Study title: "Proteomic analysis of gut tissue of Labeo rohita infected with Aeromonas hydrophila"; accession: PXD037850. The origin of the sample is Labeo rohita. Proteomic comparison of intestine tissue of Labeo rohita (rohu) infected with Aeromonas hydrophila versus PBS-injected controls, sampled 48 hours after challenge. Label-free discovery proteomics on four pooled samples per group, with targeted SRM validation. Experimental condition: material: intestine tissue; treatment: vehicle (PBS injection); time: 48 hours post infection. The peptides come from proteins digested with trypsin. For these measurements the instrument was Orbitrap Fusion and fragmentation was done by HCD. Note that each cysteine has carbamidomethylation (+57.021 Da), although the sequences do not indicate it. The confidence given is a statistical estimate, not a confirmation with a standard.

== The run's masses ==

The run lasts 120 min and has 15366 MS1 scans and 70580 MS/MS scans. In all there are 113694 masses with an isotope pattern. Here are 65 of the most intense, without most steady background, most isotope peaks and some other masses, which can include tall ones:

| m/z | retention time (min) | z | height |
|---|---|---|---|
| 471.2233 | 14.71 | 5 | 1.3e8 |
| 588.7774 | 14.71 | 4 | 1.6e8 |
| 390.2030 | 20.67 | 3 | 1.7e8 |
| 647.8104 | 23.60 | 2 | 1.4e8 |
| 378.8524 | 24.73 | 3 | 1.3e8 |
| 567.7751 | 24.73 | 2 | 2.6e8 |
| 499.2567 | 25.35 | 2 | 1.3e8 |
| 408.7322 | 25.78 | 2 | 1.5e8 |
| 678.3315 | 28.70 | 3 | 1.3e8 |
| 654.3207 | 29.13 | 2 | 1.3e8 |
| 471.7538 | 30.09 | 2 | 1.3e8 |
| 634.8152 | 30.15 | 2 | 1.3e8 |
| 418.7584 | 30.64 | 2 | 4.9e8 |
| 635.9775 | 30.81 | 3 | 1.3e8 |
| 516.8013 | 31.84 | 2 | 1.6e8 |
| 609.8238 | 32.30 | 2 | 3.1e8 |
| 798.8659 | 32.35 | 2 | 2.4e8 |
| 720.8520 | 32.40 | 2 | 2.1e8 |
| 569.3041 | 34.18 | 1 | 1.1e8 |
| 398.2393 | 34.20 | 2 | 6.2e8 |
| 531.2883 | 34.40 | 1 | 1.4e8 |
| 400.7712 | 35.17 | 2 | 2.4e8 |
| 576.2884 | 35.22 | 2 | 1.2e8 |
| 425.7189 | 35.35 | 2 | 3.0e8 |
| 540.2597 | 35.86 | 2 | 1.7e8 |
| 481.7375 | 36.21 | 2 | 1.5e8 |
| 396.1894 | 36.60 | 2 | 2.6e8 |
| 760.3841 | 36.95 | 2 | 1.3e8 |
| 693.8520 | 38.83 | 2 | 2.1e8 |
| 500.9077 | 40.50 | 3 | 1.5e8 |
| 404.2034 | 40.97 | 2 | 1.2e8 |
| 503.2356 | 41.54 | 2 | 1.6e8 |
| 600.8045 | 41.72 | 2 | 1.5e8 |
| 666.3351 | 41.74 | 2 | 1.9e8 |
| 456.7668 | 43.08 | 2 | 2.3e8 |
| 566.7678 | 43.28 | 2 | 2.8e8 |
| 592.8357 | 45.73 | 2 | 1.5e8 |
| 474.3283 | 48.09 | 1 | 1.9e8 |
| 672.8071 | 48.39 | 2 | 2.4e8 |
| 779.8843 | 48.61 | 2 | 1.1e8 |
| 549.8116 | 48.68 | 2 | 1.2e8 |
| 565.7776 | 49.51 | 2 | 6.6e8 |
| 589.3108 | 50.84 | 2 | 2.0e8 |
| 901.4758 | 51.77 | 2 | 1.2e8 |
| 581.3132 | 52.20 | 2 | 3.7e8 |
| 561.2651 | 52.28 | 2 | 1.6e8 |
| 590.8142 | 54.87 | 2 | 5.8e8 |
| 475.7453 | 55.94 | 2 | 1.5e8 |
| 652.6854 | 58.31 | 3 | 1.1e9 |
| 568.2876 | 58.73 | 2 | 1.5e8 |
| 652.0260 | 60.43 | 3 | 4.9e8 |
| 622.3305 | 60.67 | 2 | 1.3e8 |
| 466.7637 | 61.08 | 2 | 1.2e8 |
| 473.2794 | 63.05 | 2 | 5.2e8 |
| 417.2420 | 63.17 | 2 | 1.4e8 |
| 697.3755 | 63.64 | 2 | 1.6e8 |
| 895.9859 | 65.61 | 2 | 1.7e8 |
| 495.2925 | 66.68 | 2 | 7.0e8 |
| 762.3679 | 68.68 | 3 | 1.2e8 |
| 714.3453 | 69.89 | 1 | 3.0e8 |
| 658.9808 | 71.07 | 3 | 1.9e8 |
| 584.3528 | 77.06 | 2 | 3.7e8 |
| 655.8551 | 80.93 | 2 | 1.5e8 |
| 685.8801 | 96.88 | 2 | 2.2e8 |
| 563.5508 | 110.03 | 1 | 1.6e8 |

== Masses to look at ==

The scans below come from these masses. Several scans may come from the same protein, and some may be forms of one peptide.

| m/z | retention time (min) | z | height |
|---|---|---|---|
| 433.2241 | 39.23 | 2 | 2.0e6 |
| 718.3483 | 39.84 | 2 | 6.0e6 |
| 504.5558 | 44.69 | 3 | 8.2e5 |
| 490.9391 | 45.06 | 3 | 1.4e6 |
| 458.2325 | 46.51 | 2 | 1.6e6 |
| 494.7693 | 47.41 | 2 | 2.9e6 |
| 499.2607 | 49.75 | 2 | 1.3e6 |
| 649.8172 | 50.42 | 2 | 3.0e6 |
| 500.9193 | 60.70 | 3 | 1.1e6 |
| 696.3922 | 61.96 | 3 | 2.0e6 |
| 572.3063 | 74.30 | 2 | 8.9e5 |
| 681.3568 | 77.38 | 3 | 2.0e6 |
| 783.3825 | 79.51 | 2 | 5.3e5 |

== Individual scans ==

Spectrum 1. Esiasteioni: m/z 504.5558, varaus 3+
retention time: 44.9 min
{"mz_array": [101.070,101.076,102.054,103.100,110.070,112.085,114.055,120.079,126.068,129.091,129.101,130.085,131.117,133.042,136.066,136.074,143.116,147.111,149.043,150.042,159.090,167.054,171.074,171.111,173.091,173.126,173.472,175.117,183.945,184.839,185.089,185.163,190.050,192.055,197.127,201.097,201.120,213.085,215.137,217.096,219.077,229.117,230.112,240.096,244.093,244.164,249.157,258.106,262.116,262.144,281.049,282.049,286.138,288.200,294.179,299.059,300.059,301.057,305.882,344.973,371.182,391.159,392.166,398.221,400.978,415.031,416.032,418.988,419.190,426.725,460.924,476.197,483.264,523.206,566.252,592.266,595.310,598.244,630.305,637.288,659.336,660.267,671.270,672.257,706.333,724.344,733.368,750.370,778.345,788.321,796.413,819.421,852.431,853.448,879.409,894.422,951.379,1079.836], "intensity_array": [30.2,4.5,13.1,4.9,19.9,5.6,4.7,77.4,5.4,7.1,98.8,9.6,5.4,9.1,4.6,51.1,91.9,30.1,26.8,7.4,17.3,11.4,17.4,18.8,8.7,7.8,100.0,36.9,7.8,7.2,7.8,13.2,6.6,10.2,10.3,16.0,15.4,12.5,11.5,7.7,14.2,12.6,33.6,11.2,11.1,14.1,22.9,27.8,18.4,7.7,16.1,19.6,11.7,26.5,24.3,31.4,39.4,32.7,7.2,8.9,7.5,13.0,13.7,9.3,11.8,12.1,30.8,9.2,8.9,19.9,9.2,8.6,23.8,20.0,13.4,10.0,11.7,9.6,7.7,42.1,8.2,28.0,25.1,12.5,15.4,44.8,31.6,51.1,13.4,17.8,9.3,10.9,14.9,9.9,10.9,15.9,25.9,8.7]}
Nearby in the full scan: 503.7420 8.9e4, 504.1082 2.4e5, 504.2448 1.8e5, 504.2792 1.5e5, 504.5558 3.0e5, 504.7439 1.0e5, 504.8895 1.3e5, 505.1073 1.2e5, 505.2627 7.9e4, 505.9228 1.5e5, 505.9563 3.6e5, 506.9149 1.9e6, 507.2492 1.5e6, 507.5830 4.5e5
Peaks accounted for:
* 175.117 = y(1)+ +R
* 392.166 = y(3)+ +CG
* 523.206 = y(4)+ +M
* 660.267 = y(5)+ +H
* 788.321 = y(6)+ +Q
* 951.379 = y(7)+ +Y
* 476.197 = y(7)++
* 671.270 = y(10)++ +FNE
* 171.111 = b(2)+ +AV
* 143.116 = a(2)+
* 391.159 = FNE internal
* 101.070 = immonium Q
* 102.054 = immonium E
* 110.070 = immonium H
* 112.085 = immonium R-NH3
* 120.079 = immonium F
* 133.042 = immonium C(cam)
* 136.074 = immonium Y
Proposed peptide: AVFNEYQHMCGR
Match probability: 0.99
Runners-up: none found
Protein: Annexin (H4Q32_009014, A0ABQ8M426)

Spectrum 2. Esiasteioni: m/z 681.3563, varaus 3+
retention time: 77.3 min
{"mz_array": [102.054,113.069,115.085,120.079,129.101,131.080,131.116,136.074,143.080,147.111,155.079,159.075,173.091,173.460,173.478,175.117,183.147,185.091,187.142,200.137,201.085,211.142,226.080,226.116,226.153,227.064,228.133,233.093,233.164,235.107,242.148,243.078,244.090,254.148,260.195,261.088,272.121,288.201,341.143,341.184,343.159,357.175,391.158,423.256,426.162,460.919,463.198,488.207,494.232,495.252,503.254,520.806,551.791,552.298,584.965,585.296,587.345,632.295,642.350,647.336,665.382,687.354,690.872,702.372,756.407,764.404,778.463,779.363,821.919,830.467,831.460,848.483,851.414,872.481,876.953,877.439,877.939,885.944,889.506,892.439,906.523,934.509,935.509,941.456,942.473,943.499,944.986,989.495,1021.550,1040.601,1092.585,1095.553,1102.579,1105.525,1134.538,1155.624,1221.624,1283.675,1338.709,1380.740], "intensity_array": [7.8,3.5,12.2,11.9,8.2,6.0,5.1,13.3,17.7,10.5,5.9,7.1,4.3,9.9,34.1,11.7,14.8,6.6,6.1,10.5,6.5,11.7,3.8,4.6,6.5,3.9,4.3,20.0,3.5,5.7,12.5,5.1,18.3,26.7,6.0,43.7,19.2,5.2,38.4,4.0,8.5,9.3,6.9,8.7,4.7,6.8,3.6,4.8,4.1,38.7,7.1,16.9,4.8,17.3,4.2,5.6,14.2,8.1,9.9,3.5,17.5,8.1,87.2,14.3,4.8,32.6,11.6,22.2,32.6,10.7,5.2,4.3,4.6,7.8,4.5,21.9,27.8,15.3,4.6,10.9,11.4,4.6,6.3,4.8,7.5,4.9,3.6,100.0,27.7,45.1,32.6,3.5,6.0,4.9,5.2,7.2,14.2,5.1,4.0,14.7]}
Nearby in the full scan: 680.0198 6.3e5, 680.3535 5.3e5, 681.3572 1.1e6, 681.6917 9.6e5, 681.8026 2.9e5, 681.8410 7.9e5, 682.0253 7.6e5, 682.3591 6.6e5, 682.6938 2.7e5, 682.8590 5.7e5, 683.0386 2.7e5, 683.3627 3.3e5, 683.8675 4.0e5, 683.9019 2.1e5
Peaks accounted for:
* 175.117 = y(1)+ +R
* 288.201 = y(2)+ +L
* 587.345 = y(5)+ +AEV
* 702.372 = y(6)+ +D
* 830.467 = y(7)+ +K
* 1040.601 = y(9)+ +PL
* 520.806 = y(9)++
* 1155.624 = y(10)+ +D
* 1283.675 = y(12)+ +GA
* 642.350 = y(12)++
* 1380.740 = y(13)+ +P
* 690.872 = y(13)++
* 764.404 = y(14)++ +F
* 821.919 = y(15)++ +D
* 885.944 = y(16)++ +Q
* 159.075 = b(2)+ +GT
* 877.939 = b(17)++
* 876.953 = y(16)-H2O++
* 877.439 = y(16)-NH3++
* 254.148 = b(3)-H2O+
* 131.080 = a(2)+
* 226.116 = PGA internal
* 244.090 = GAD internal
* 341.143 = PGAD internal
* 357.175 = IQD internal
* 391.158 = QDF internal
* 488.207 = QDFP internal
* 102.054 = immonium E
* 120.079 = immonium F
Proposed peptide: GTIQDFPGADPLKDAEVLR
Match probability: 0.99
Runners-up: none found
Protein: Annexin (H4Q32_009014, A0ABQ8M426)

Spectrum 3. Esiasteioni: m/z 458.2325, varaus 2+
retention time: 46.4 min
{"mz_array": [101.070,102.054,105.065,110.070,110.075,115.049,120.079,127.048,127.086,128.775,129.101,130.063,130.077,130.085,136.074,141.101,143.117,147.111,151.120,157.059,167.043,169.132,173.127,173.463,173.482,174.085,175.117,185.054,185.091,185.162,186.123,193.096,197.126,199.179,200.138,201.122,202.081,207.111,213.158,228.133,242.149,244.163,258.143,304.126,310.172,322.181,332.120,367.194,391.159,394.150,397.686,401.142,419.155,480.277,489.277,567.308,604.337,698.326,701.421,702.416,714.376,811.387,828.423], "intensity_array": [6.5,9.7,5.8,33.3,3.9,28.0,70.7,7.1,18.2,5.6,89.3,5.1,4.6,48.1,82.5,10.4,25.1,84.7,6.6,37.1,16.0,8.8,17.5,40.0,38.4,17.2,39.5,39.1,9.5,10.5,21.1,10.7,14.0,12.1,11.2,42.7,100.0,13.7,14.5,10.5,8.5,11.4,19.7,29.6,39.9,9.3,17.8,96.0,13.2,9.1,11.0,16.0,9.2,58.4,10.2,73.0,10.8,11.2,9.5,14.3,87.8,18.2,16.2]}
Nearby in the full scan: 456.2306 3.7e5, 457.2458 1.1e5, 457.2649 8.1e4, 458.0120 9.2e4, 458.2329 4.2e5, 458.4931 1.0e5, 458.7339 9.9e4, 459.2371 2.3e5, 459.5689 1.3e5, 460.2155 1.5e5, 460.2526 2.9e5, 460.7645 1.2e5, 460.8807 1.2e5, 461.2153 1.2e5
Peaks accounted for:
* 147.111 = y(1)+ +K
* 310.172 = y(2)+ +Y
* 367.194 = y(3)+ +G
* 480.277 = y(4)+ +I
* 567.308 = y(5)+ +S
* 714.376 = y(6)+ +F
* 828.423 = y(7)+ +N
* 202.081 = b(2)+ +SN
* 129.101 = y(1)-H2O+
* 130.085 = y(1)-NH3+
* 811.387 = y(7)-NH3+
* 185.054 = b(2)-NH3+
* 332.120 = b(3)-NH3+
* 419.155 = b(4)-NH3+
* 174.085 = a(2)+
* 173.127 = SI-CO internal
* 201.122 = SI internal
* 258.143 = SIG internal
* 120.079 = immonium F
* 136.074 = immonium Y
Proposed peptide: SNFSIGYK
Match probability: 0.99
Runners-up: none found
Protein: Voltage-dependent anion-selective channel protein 2 (H4Q32_016262, A0ABQ8M7N2)

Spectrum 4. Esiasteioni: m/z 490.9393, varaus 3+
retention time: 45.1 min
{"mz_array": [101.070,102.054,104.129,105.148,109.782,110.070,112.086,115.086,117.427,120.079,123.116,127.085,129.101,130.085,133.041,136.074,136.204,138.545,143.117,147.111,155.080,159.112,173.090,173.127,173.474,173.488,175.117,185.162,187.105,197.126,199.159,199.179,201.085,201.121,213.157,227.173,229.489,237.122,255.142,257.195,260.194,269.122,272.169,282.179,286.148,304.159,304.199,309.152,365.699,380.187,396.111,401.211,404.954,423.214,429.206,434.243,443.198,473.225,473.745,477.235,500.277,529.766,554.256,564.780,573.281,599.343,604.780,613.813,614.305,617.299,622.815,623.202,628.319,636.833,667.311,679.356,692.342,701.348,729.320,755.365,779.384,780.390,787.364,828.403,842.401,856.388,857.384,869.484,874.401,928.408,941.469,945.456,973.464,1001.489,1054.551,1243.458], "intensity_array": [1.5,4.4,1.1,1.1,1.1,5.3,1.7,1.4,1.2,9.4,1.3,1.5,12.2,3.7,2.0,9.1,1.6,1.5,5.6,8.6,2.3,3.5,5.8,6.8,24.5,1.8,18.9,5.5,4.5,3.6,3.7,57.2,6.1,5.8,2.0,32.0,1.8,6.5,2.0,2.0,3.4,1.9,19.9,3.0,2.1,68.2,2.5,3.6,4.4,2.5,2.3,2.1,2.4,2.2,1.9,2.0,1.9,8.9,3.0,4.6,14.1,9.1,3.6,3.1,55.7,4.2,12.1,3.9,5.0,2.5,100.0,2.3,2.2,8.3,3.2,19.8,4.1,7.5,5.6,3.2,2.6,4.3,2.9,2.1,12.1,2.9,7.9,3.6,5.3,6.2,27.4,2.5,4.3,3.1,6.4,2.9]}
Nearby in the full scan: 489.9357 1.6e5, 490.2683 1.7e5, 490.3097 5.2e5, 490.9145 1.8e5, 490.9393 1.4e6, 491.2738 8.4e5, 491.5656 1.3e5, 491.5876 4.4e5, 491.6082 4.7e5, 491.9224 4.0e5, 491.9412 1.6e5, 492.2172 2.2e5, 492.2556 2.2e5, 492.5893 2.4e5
Peaks accounted for:
* 175.117 = y(1)+ +R
* 304.159 = y(2)+ +E
* 874.401 = y(7)+
* 473.225 = y(8)++ +A
* 529.766 = y(9)++ +L
* 573.281 = y(10)++ +S
* 622.815 = y(11)++ +V
* 679.356 = y(12)++ +L
* 227.173 = b(2)+ +LL
* 286.148 = y(2)-H2O+
* 729.320 = y(6)-NH3+
* 856.388 = y(7)-H2O+
* 857.384 = y(7)-NH3+
* 928.408 = y(8)-NH3+
* 613.813 = y(11)-H2O++
* 614.305 = y(11)-NH3++
* 199.179 = a(2)+
* 159.112 = VS-CO internal
* 173.127 = SL-CO internal
* 185.162 = LV-CO internal
* 187.105 = VS internal
* 201.121 = SL internal
* 213.157 = LV internal
* 443.198 = GNRD internal
* 101.070 = immonium Q
* 102.054 = immonium E
* 112.086 = immonium R-NH3
Proposed peptide: LLVSLAQGNRDER
Match probability: 0.99
Runners-up: none found
Protein: Annexin (H4Q32_009014, A0ABQ8M426)

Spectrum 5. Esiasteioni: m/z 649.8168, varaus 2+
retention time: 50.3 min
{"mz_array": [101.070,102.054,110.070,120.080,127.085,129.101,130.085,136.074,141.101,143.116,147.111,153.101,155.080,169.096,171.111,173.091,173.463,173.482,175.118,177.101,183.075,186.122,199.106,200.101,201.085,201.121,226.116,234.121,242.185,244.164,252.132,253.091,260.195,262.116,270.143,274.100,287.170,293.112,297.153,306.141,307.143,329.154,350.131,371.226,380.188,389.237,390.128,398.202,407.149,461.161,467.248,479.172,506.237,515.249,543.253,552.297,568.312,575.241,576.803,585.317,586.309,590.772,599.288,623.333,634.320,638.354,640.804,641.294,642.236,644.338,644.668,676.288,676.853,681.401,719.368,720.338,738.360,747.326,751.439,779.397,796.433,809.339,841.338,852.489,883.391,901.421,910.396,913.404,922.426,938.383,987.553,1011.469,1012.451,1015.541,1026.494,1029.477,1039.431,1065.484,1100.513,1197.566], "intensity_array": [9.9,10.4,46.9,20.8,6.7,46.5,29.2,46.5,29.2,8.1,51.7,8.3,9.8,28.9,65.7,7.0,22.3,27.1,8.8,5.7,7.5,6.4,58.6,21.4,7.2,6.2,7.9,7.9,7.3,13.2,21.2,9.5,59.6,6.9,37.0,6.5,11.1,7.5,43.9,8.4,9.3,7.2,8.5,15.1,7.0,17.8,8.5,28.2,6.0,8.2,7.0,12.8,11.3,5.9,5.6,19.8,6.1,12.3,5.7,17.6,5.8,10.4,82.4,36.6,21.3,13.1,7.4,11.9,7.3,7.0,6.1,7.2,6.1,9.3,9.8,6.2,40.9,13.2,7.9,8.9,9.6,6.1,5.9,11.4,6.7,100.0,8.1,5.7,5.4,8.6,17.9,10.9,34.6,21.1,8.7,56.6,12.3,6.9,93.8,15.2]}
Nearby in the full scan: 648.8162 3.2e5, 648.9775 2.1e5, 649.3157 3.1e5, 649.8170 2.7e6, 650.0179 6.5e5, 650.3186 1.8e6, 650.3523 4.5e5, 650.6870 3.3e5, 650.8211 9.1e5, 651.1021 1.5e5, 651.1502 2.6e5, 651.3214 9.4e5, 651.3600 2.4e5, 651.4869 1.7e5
Peaks accounted for:
* 147.111 = y(1)+ +K
* 260.195 = y(2)+ +L
* 389.237 = y(3)+ +E
* 552.297 = y(4)+ +Y
* 623.333 = y(5)+ +A
* 738.360 = y(6)+ +D
* 901.421 = y(7)+ +Y
* 1029.477 = y(8)+ +Q
* 515.249 = y(8)++
* 1100.513 = y(9)+ +A
* 1197.566 = y(10)+ +P
* 599.288 = y(10)++
* 199.106 = b(2)+ +TP
* 270.143 = b(3)+ +A
* 398.202 = b(4)+ +Q
* 676.288 = b(6)+ +YD
* 747.326 = b(7)+ +A
* 1039.431 = b(9)+ +YE
* 129.101 = y(1)-H2O+
* 130.085 = y(1)-NH3+
* 242.185 = y(2)-H2O+
* 371.226 = y(3)-H2O+
* 1011.469 = y(8)-H2O+
* 1012.451 = y(8)-NH3+
* 506.237 = y(8)-H2O++
* 590.772 = y(10)-NH3++
* 252.132 = b(3)-H2O+
* 380.188 = b(4)-H2O+
* 543.253 = b(5)-H2O+
* 171.111 = a(2)+
* 640.804 = precursor-H2O++
* 641.294 = precursor-NH3++
* 141.101 = PA-CO internal
* 169.096 = PA internal
* 200.101 = AQ internal
* 293.112 = YE internal
* 297.153 = PAQ internal
* 350.131 = YDA internal
* 479.172 = DAYE internal
* 575.241 = PAQYD internal
* 101.070 = immonium Q
* 102.054 = immonium E
* 136.074 = immonium Y
Proposed peptide: TPAQYDAYELK
Match probability: 0.99
Runners-up: none found
Protein: Annexin (H4Q32_009014, A0ABQ8M426)

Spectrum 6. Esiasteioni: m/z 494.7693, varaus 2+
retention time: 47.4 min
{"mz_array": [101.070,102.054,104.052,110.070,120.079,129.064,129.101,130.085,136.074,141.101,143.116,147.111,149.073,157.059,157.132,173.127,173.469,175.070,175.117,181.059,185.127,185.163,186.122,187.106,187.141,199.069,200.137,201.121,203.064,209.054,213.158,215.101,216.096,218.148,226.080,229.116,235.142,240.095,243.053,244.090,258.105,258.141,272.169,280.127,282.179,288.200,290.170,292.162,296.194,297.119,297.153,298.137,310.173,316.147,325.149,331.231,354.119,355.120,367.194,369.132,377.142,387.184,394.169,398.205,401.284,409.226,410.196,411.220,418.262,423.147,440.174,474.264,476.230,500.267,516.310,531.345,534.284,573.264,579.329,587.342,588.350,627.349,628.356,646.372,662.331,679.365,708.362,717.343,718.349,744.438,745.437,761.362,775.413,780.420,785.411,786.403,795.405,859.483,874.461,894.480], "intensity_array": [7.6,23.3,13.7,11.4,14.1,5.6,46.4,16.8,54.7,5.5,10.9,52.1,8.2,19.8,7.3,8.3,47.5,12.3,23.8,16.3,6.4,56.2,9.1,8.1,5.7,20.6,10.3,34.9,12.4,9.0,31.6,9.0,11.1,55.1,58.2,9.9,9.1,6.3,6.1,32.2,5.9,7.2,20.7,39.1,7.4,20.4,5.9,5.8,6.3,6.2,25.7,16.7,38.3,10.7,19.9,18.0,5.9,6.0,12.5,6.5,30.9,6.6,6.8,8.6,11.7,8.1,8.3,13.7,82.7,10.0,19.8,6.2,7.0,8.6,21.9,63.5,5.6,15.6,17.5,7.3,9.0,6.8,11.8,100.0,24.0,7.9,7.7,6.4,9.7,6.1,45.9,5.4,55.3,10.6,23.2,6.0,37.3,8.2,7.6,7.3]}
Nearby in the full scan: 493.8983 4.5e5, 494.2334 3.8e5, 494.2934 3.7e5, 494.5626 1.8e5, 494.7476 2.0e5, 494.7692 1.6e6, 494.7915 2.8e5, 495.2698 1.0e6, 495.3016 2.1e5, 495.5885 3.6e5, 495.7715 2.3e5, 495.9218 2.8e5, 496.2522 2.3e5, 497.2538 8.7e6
Peaks accounted for:
* 147.111 = y(1)+ +K
* 218.148 = y(2)+ +A
* 331.231 = y(3)+ +L
* 418.262 = y(4)+ +S
* 531.345 = y(5)+ +I
* 646.372 = y(6)+ +D
* 745.437 = y(7)+ +V
* 859.483 = y(8)+ +N
* 244.090 = b(2)+ +EN
* 129.101 = y(1)-H2O+
* 130.085 = y(1)-NH3+
* 200.137 = y(2)-H2O+
* 201.121 = y(2)-NH3+
* 628.356 = y(6)-H2O+
* 226.080 = b(2)-H2O+
* 325.149 = b(3)-H2O+
* 440.174 = b(4)-H2O+
* 102.054 = a(1)+
* 216.096 = a(2)+
* 298.137 = DIS-H2O internal
* 316.147 = DIS internal
Proposed peptide: ENVDISLAK
Match probability: 0.99
Runners-up: none found
Protein: Annexin (H4Q32_009014, A0ABQ8M426)

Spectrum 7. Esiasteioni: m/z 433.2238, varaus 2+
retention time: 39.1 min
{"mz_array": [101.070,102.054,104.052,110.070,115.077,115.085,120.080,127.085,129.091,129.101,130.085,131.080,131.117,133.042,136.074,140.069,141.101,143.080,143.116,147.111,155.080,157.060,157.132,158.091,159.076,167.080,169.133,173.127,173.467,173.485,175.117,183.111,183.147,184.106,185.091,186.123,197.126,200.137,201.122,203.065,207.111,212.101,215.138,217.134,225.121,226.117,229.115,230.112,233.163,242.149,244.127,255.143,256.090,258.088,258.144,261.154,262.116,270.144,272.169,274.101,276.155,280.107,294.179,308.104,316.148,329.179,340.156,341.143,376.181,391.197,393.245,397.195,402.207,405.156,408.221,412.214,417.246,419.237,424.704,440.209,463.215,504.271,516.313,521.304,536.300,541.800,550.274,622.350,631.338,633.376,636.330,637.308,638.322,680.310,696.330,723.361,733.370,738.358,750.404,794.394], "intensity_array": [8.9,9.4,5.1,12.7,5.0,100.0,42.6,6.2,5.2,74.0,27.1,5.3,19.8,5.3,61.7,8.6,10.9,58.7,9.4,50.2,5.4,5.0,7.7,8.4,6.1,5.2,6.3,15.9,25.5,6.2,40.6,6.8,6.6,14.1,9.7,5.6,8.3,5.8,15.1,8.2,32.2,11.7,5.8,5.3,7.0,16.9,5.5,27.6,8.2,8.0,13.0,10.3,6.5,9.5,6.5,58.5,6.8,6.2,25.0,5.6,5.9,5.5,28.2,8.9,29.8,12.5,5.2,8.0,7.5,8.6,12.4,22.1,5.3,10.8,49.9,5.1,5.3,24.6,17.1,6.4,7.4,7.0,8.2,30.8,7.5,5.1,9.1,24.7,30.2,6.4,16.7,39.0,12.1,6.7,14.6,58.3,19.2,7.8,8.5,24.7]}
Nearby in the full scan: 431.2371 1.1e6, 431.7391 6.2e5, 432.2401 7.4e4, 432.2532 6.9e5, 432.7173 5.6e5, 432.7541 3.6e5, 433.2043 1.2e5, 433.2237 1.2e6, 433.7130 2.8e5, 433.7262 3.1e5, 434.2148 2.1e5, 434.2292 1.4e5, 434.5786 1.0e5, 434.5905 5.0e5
Peaks accounted for:
* 147.111 = y(1)+ +K
* 261.154 = y(2)+ +N
* 408.221 = y(3)+ +F
* 521.304 = y(4)+ +I
* 636.330 = y(5)+ +D
* 723.361 = y(6)+ +S
* 794.394 = y(7)+ +A
* 143.080 = b(2)+ +AA
* 230.112 = b(3)+ +S
* 129.101 = y(1)-H2O+
* 130.085 = y(1)-NH3+
* 244.127 = y(2)-NH3+
* 391.197 = y(3)-NH3+
* 212.101 = b(3)-H2O+
* 440.209 = b(5)-H2O+
* 115.085 = a(2)+
* 424.704 = precursor-NH3++
* 256.090 = ASD-H2O internal
* 274.101 = ASD internal
* 316.148 = SDI internal
* 376.181 = DIF internal
* 463.215 = SDIF internal
* 120.080 = immonium F
Proposed peptide: AASDIFNK
Match probability: 0.99
Runners-up: none found
Protein: Voltage-dependent anion-selective channel protein 2 (H4Q32_016262, A0ABQ8M7N2)
Probable co-eluting peptide: QTSMFPR (2+), giving y(1)+ 175.117, y(2)+ 272.169, y(3)+ 419.237, y(4)+ 550.274, y(5)+ 637.308, y(6)+ 738.358

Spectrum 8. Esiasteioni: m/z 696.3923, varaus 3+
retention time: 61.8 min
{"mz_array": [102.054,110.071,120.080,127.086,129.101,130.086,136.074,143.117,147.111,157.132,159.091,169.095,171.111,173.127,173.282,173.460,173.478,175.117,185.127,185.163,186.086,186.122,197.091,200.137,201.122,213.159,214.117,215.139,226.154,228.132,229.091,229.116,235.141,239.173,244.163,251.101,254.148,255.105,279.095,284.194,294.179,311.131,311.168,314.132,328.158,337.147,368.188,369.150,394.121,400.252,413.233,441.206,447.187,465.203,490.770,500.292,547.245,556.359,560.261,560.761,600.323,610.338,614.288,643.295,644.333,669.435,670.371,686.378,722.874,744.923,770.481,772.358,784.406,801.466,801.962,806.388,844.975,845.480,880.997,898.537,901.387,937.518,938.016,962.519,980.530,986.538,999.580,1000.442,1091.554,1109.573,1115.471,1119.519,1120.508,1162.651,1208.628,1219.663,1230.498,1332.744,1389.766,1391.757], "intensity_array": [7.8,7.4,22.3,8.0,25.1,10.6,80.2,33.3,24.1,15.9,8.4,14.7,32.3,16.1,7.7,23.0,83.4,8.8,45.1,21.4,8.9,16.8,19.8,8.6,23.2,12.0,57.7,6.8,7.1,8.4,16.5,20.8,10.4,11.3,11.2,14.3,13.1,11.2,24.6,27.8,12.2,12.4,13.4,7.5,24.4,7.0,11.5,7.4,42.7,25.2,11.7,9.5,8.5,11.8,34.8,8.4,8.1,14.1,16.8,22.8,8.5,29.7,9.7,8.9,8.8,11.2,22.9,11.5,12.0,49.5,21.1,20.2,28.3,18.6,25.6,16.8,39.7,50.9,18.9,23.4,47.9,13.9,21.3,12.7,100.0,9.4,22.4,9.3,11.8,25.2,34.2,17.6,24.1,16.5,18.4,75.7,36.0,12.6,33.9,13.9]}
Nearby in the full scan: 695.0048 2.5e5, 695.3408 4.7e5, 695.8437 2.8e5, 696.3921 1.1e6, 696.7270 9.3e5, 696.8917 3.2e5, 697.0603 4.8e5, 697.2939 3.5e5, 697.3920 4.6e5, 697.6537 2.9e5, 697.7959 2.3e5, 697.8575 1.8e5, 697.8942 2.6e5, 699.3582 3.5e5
Peaks accounted for:
* 147.111 = y(1)+ +K
* 400.252 = y(4)+ +PGV
* 669.435 = y(6)+ +LR
* 770.481 = y(7)+ +T
* 898.537 = y(8)+ +Q
* 999.580 = y(9)+ +T
* 500.292 = y(9)++
* 1162.651 = y(10)+ +Y
* 1219.663 = y(11)+ +G
* 610.338 = y(11)++
* 1332.744 = y(12)+ +I
* 1389.766 = y(13)+ +G
* 744.923 = y(14)++ +V
* 801.466 = y(15)++ +L
* 844.975 = y(16)++ +S
* 937.518 = y(18)++ +NA
* 214.117 = b(2)+ +VN
* 328.158 = b(3)+ +N
* 129.101 = y(1)-H2O+
* 130.086 = y(1)-NH3+
* 686.378 = y(13)-H2O++
* 197.091 = b(2)-NH3+
* 311.131 = b(3)-NH3+
* 962.519 = b(19)-NH3++
* 186.122 = a(2)+
* 228.132 = GIG internal
* 254.148 = PGV internal
* 136.074 = immonium Y
* 801.962 = y(15)++ isotope
* 845.480 = y(16)++ isotope
* 938.016 = y(18)++ isotope
Proposed peptide: VNNASLVGIGYTQTLRPGVK
Match probability: 0.99
Runners-up: none found
Protein: Voltage-dependent anion-selective channel protein 2 (H4Q32_016262, A0ABQ8M7N2)

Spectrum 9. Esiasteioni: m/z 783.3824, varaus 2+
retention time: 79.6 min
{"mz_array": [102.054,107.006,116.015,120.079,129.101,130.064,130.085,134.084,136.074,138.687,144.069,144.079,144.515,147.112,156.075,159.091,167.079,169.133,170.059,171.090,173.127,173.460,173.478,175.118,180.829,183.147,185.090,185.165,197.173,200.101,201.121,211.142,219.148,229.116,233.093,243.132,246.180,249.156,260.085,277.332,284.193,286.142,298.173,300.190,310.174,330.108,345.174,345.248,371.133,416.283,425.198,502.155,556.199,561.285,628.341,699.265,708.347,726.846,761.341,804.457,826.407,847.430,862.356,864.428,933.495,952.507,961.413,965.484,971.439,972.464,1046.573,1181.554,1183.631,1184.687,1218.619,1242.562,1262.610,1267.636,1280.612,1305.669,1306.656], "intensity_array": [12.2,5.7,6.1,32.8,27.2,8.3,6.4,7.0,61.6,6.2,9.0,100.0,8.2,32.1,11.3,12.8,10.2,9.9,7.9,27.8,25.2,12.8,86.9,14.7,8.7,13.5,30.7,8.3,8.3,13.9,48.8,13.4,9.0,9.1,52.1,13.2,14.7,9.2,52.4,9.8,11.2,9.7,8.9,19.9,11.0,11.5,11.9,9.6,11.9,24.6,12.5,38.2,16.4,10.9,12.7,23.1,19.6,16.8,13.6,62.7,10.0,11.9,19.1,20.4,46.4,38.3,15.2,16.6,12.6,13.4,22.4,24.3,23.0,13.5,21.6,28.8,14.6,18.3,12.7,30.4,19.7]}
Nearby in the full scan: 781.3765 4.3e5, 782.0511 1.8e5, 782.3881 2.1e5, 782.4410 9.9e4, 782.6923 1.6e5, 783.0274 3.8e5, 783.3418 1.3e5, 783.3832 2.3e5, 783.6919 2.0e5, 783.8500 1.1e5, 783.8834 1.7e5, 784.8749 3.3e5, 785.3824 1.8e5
Peaks accounted for:
* 147.112 = y(1)+ +K
* 246.180 = y(2)+ +V
* 345.248 = y(3)+ +V
* 416.283 = y(4)+ +A
* 804.457 = y(8)+
* 933.495 = y(9)+ +E
* 1046.573 = y(10)+ +L
* 1218.619 = y(12)+ +GD
* 1305.669 = y(13)+ +S
* 129.101 = y(1)-H2O+
* 130.085 = y(1)-NH3+
* 330.108 = b(3)-H2O+
* 502.155 = b(5)-H2O+
* 102.054 = a(1)+
* 233.093 = a(2)+
* 260.085 = SGD internal
* 284.193 = LAV internal
Proposed peptide: EMSGDLESGMLAVVK
Match probability: 0.99
Runners-up: none found
Protein: Annexin (H4Q32_009014, A0ABQ8M426)

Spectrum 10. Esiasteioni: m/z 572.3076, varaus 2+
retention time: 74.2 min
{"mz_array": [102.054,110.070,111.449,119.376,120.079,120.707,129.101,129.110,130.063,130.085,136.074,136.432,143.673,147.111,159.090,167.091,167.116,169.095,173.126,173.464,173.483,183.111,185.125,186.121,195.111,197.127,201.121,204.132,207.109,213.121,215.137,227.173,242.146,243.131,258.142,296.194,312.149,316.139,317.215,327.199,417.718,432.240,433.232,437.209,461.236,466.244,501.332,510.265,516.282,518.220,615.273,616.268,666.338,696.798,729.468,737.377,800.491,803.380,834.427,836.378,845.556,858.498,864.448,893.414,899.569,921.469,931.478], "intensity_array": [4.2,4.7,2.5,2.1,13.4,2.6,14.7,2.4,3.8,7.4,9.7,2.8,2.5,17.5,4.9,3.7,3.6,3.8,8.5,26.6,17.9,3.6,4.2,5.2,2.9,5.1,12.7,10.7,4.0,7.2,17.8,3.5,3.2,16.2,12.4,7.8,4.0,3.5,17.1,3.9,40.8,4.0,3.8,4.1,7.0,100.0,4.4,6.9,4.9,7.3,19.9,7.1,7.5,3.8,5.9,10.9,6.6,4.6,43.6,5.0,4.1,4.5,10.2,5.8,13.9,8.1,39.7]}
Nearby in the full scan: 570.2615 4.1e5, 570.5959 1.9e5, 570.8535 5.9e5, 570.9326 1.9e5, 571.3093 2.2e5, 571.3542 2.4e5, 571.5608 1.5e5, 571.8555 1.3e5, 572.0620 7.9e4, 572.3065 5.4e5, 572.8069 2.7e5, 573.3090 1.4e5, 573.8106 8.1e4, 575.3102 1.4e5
Peaks accounted for:
* 147.111 = y(1)+ +K
* 204.132 = y(2)+ +G
* 317.215 = y(3)+ +L
* 432.240 = y(4)+ +D
* 666.338 = y(6)+ +YA
* 737.377 = y(7)+ +A
* 834.427 = y(8)+ +P
* 417.718 = y(8)++
* 931.478 = y(9)+ +P
* 466.244 = y(9)++
* 213.121 = b(2)+ +[+42.0106]-AV
* 129.101 = y(1)-H2O+
* 130.085 = y(1)-NH3+
* 186.121 = y(2)-H2O+
* 195.111 = b(2)-H2O+
* 185.125 = a(2)+
* 169.095 = PA internal
* 197.127 = VP internal
* 518.220 = PAYAD internal
* 615.273 = PPAYAD internal
* 136.074 = immonium Y
Proposed peptide: [+42.0106]-AVPPAYADLGK
Match probability: 0.99
Runners-up: none found
Protein: Voltage-dependent anion-selective channel protein 2 (H4Q32_016262, A0ABQ8M7N2)

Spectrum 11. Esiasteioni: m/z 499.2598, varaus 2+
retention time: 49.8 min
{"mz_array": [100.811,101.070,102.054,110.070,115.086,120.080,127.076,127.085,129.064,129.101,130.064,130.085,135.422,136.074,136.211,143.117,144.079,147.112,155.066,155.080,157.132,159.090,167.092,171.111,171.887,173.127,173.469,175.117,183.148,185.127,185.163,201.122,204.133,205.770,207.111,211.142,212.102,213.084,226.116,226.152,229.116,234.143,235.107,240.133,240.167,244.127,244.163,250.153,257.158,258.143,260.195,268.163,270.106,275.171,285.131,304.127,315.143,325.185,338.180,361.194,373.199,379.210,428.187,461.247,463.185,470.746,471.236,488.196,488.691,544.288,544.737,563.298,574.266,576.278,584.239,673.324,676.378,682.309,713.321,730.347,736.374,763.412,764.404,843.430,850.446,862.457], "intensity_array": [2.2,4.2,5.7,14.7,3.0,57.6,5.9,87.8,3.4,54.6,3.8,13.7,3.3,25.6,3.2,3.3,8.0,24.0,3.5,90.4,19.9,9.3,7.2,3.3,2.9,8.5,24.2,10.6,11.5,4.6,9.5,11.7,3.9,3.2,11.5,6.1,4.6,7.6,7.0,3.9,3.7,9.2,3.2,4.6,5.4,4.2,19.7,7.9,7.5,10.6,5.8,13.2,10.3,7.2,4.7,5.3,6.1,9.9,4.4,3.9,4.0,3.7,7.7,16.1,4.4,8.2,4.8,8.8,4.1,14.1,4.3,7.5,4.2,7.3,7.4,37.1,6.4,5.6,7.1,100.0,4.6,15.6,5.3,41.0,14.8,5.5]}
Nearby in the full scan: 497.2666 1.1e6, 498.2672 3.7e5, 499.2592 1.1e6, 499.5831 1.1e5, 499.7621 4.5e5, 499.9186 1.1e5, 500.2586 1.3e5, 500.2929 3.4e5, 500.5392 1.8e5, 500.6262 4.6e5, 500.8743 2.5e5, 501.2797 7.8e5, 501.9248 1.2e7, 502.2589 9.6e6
Peaks accounted for:
* 147.112 = y(1)+ +K
* 275.171 = y(2)+ +Q
* 461.247 = y(3)+ +W
* 576.278 = y(4)+ +D
* 673.324 = y(5)+ +P
* 730.347 = y(6)+ +G
* 843.430 = y(7)+ +L
* 470.746 = y(8)++ +P
* 155.080 = b(2)+ +GP
* 268.163 = b(3)+ +L
* 325.185 = b(4)+ +G
* 129.101 = y(1)-H2O+
* 130.085 = y(1)-NH3+
* 257.158 = y(2)-H2O+
* 258.143 = y(2)-NH3+
* 713.321 = y(6)-NH3+
* 250.153 = b(3)-H2O+
* 127.085 = a(2)+
* 240.167 = a(3)+
* 143.117 = LG-CO internal
* 171.111 = LG internal
* 183.148 = PL-CO internal
* 211.142 = PL internal
* 213.084 = PD internal
* 270.106 = GPD internal
* 315.143 = WQ internal
* 101.070 = immonium Q
* 159.090 = immonium W
Proposed peptide: GPLGPDWQK
Match probability: 0.99
Runners-up: none found
Protein: Phosphatidylinositol transfer protein alpha isoform (ROHU_011884, A0A498LLS3)

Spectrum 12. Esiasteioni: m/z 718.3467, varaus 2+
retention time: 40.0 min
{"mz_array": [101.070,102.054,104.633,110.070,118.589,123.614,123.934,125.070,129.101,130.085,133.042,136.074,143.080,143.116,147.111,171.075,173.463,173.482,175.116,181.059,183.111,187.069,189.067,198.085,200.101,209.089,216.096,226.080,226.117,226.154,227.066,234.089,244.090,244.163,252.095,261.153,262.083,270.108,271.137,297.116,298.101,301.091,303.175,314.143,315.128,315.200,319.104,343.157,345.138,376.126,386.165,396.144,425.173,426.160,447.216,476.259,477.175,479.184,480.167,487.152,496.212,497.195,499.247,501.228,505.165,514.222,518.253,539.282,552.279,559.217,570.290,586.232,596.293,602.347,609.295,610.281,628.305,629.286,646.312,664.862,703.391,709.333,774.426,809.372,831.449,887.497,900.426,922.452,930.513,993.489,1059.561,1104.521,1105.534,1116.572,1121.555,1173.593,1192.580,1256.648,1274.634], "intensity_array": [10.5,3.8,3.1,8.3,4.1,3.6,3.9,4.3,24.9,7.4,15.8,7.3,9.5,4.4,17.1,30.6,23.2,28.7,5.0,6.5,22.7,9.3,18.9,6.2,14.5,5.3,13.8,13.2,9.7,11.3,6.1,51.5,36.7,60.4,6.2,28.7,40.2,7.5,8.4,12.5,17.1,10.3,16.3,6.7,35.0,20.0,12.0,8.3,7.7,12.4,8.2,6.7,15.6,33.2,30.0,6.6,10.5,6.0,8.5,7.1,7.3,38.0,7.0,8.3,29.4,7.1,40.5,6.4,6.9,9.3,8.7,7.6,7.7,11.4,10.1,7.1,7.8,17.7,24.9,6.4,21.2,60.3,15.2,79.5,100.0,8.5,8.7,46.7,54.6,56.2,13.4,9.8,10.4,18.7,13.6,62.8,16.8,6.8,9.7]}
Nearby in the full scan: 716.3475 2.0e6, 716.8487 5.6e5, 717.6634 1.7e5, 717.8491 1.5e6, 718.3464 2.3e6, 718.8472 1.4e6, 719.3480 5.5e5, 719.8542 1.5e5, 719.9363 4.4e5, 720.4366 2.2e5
Peaks accounted for:
* 147.111 = y(1)+ +K
* 261.153 = y(2)+ +N
* 447.216 = y(4)+ +GE
* 518.253 = y(5)+ +A
* 646.312 = y(6)+ +Q
* 809.372 = y(7)+ +Y
* 922.452 = y(8)+ +L
* 993.489 = y(9)+ +A
* 1121.555 = y(10)+ +Q
* 1192.580 = y(11)+ +A
* 244.090 = b(2)+ +QD
* 315.128 = b(3)+ +A
* 514.222 = b(5)+ +QA
* 129.101 = y(1)-H2O+
* 130.085 = y(1)-NH3+
* 501.228 = y(5)-NH3+
* 628.305 = y(6)-H2O+
* 629.286 = y(6)-NH3+
* 1104.521 = y(10)-NH3+
* 552.279 = y(10)-H2O++
* 226.080 = b(2)-H2O+
* 227.066 = b(2)-NH3+
* 297.116 = b(3)-H2O+
* 298.101 = b(3)-NH3+
* 425.173 = b(4)-H2O+
* 426.160 = b(4)-NH3+
* 496.212 = b(5)-H2O+
* 497.195 = b(5)-NH3+
* 609.295 = b(6)-H2O+
* 610.281 = b(6)-NH3+
* 900.426 = b(8)-H2O+
* 101.070 = a(1)+
* 216.096 = a(2)+
* 709.333 = precursor-H2O++
* 187.069 = DA internal
* 200.101 = AQ internal
* 271.137 = AQA internal
* 386.165 = DAQA internal
* 102.054 = immonium E
* 136.074 = immonium Y
Proposed peptide: QDAQALYQAGENK
Match probability: 0.99
Runners-up: none found
Protein: Annexin (H4Q32_009014, A0ABQ8M426)
Probable co-eluting peptide: CTGGEVGATSSLAPK (2+), giving y(2)+ 244.163, b(2)+ 262.083, y(3)+ 315.200, b(3)+ 319.104, b(4)+ 376.126, b(5)+ 505.165, y(6)+ 602.347, y(7)+ 703.391, y(8)+ 774.426, y(9)+ 831.449, y(10)+ 930.513, y(11)+ 1059.561

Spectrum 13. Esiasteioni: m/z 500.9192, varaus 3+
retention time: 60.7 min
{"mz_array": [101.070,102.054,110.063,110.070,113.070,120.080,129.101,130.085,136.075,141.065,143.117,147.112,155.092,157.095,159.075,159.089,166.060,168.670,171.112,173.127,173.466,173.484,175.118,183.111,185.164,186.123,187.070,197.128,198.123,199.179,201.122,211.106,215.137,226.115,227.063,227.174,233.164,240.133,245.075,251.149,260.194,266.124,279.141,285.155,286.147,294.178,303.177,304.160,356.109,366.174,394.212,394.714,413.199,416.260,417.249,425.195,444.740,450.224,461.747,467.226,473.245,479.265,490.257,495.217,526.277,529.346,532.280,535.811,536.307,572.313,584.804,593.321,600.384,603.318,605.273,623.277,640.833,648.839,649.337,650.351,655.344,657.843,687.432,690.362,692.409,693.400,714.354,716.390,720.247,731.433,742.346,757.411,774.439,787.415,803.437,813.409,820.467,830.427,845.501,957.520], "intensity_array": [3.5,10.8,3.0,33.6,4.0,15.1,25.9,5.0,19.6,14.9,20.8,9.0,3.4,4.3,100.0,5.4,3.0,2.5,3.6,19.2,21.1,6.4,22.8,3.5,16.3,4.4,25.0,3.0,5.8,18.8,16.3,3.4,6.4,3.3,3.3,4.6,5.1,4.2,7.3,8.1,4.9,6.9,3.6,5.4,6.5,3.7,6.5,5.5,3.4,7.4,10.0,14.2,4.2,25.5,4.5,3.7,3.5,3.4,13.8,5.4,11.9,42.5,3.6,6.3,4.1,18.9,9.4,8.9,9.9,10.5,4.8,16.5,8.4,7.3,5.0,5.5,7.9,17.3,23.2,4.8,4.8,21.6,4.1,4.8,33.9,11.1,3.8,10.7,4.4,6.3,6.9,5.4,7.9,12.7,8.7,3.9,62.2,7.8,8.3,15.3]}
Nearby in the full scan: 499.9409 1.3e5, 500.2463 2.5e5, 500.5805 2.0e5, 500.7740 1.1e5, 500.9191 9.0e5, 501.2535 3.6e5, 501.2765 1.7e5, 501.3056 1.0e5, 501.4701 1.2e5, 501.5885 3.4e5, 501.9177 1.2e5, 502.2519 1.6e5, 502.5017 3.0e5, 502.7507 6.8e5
Peaks accounted for:
* 175.118 = y(1)+ +R
* 303.177 = y(2)+ +Q
* 416.260 = y(3)+ +L
* 529.346 = y(4)+ +L
* 692.409 = y(5)+ +Y
* 820.467 = y(6)+ +Q
* 957.520 = y(7)+ +H
* 479.265 = y(7)++
* 535.811 = y(8)++ +I
* 593.321 = y(9)++ +D
* 657.843 = y(10)++ +E
* 187.070 = b(2)+ +DA
* 286.147 = y(2)-NH3+
* 803.437 = y(6)-NH3+
* 584.804 = y(9)-NH3++
* 648.839 = y(10)-H2O++
* 649.337 = y(10)-NH3++
* 159.075 = a(2)+
* 199.179 = LL-CO internal
* 227.063 = ED-H2O internal
* 227.174 = LL internal
* 245.075 = ED internal
* 251.149 = IH internal
* 266.124 = HQ internal
* 366.174 = DIH internal
* 495.217 = EDIH internal
* 101.070 = immonium Q
* 102.054 = immonium E
* 110.070 = immonium H
* 136.075 = immonium Y
* 536.307 = y(8)++ isotope
Proposed peptide: DAEDIHQYLLQR
Match probability: 0.99
Runners-up: none found
Protein: Aminopeptidase (ROHU_034381, A0A498L5J2)

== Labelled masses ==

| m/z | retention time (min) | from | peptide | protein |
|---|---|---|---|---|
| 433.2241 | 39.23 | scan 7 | AASDIFNK | Voltage-dependent anion-selective channel protein 2 (A0ABQ8M7N2) |
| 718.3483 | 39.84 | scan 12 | QDAQALYQAGENK | Annexin (A0ABQ8M426) |
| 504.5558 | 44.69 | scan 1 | AVFNEYQHMCGR | Annexin (A0ABQ8M426) |
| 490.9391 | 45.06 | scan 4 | LLVSLAQGNRDER | Annexin (A0ABQ8M426) |
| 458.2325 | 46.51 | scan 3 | SNFSIGYK | Voltage-dependent anion-selective channel protein 2 (A0ABQ8M7N2) |
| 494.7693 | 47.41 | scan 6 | ENVDISLAK | Annexin (A0ABQ8M426) |
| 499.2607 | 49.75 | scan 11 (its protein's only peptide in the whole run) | GPLGPDWQK | Phosphatidylinositol transfer protein alpha isoform (A0A498LLS3) (rests on one peptide) |
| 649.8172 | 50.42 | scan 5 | TPAQYDAYELK | Annexin (A0ABQ8M426) |
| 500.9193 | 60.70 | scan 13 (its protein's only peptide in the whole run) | DAEDIHQYLLQR | Aminopeptidase (A0A498L5J2) (rests on one peptide) |
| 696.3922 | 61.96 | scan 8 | VNNASLVGIGYTQTLRPGVK | Voltage-dependent anion-selective channel protein 2 (A0ABQ8M7N2) |
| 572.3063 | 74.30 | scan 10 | [+42.0106]-AVPPAYADLGK | Voltage-dependent anion-selective channel protein 2 (A0ABQ8M7N2) |
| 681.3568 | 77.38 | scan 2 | GTIQDFPGADPLKDAEVLR | Annexin (A0ABQ8M426) |
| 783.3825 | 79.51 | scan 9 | EMSGDLESGMLAVVK | Annexin (A0ABQ8M426) |

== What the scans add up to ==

- Scans 1, 2, 4, 5, 6, 9 and 12: 7 peptides of Annexin (H4Q32_009014, A0ABQ8M426). These scans cover residues 235-253, 315-325, 380-414, 436-447 and 456-470 of its 548 residues.
- Scans 3, 7, 8 and 10: 4 peptides of Voltage-dependent anion-selective channel protein 2 (H4Q32_016262, A0ABQ8M7N2). These scans cover residues 2-20, 167-174 and 237-256 of its 283 residues.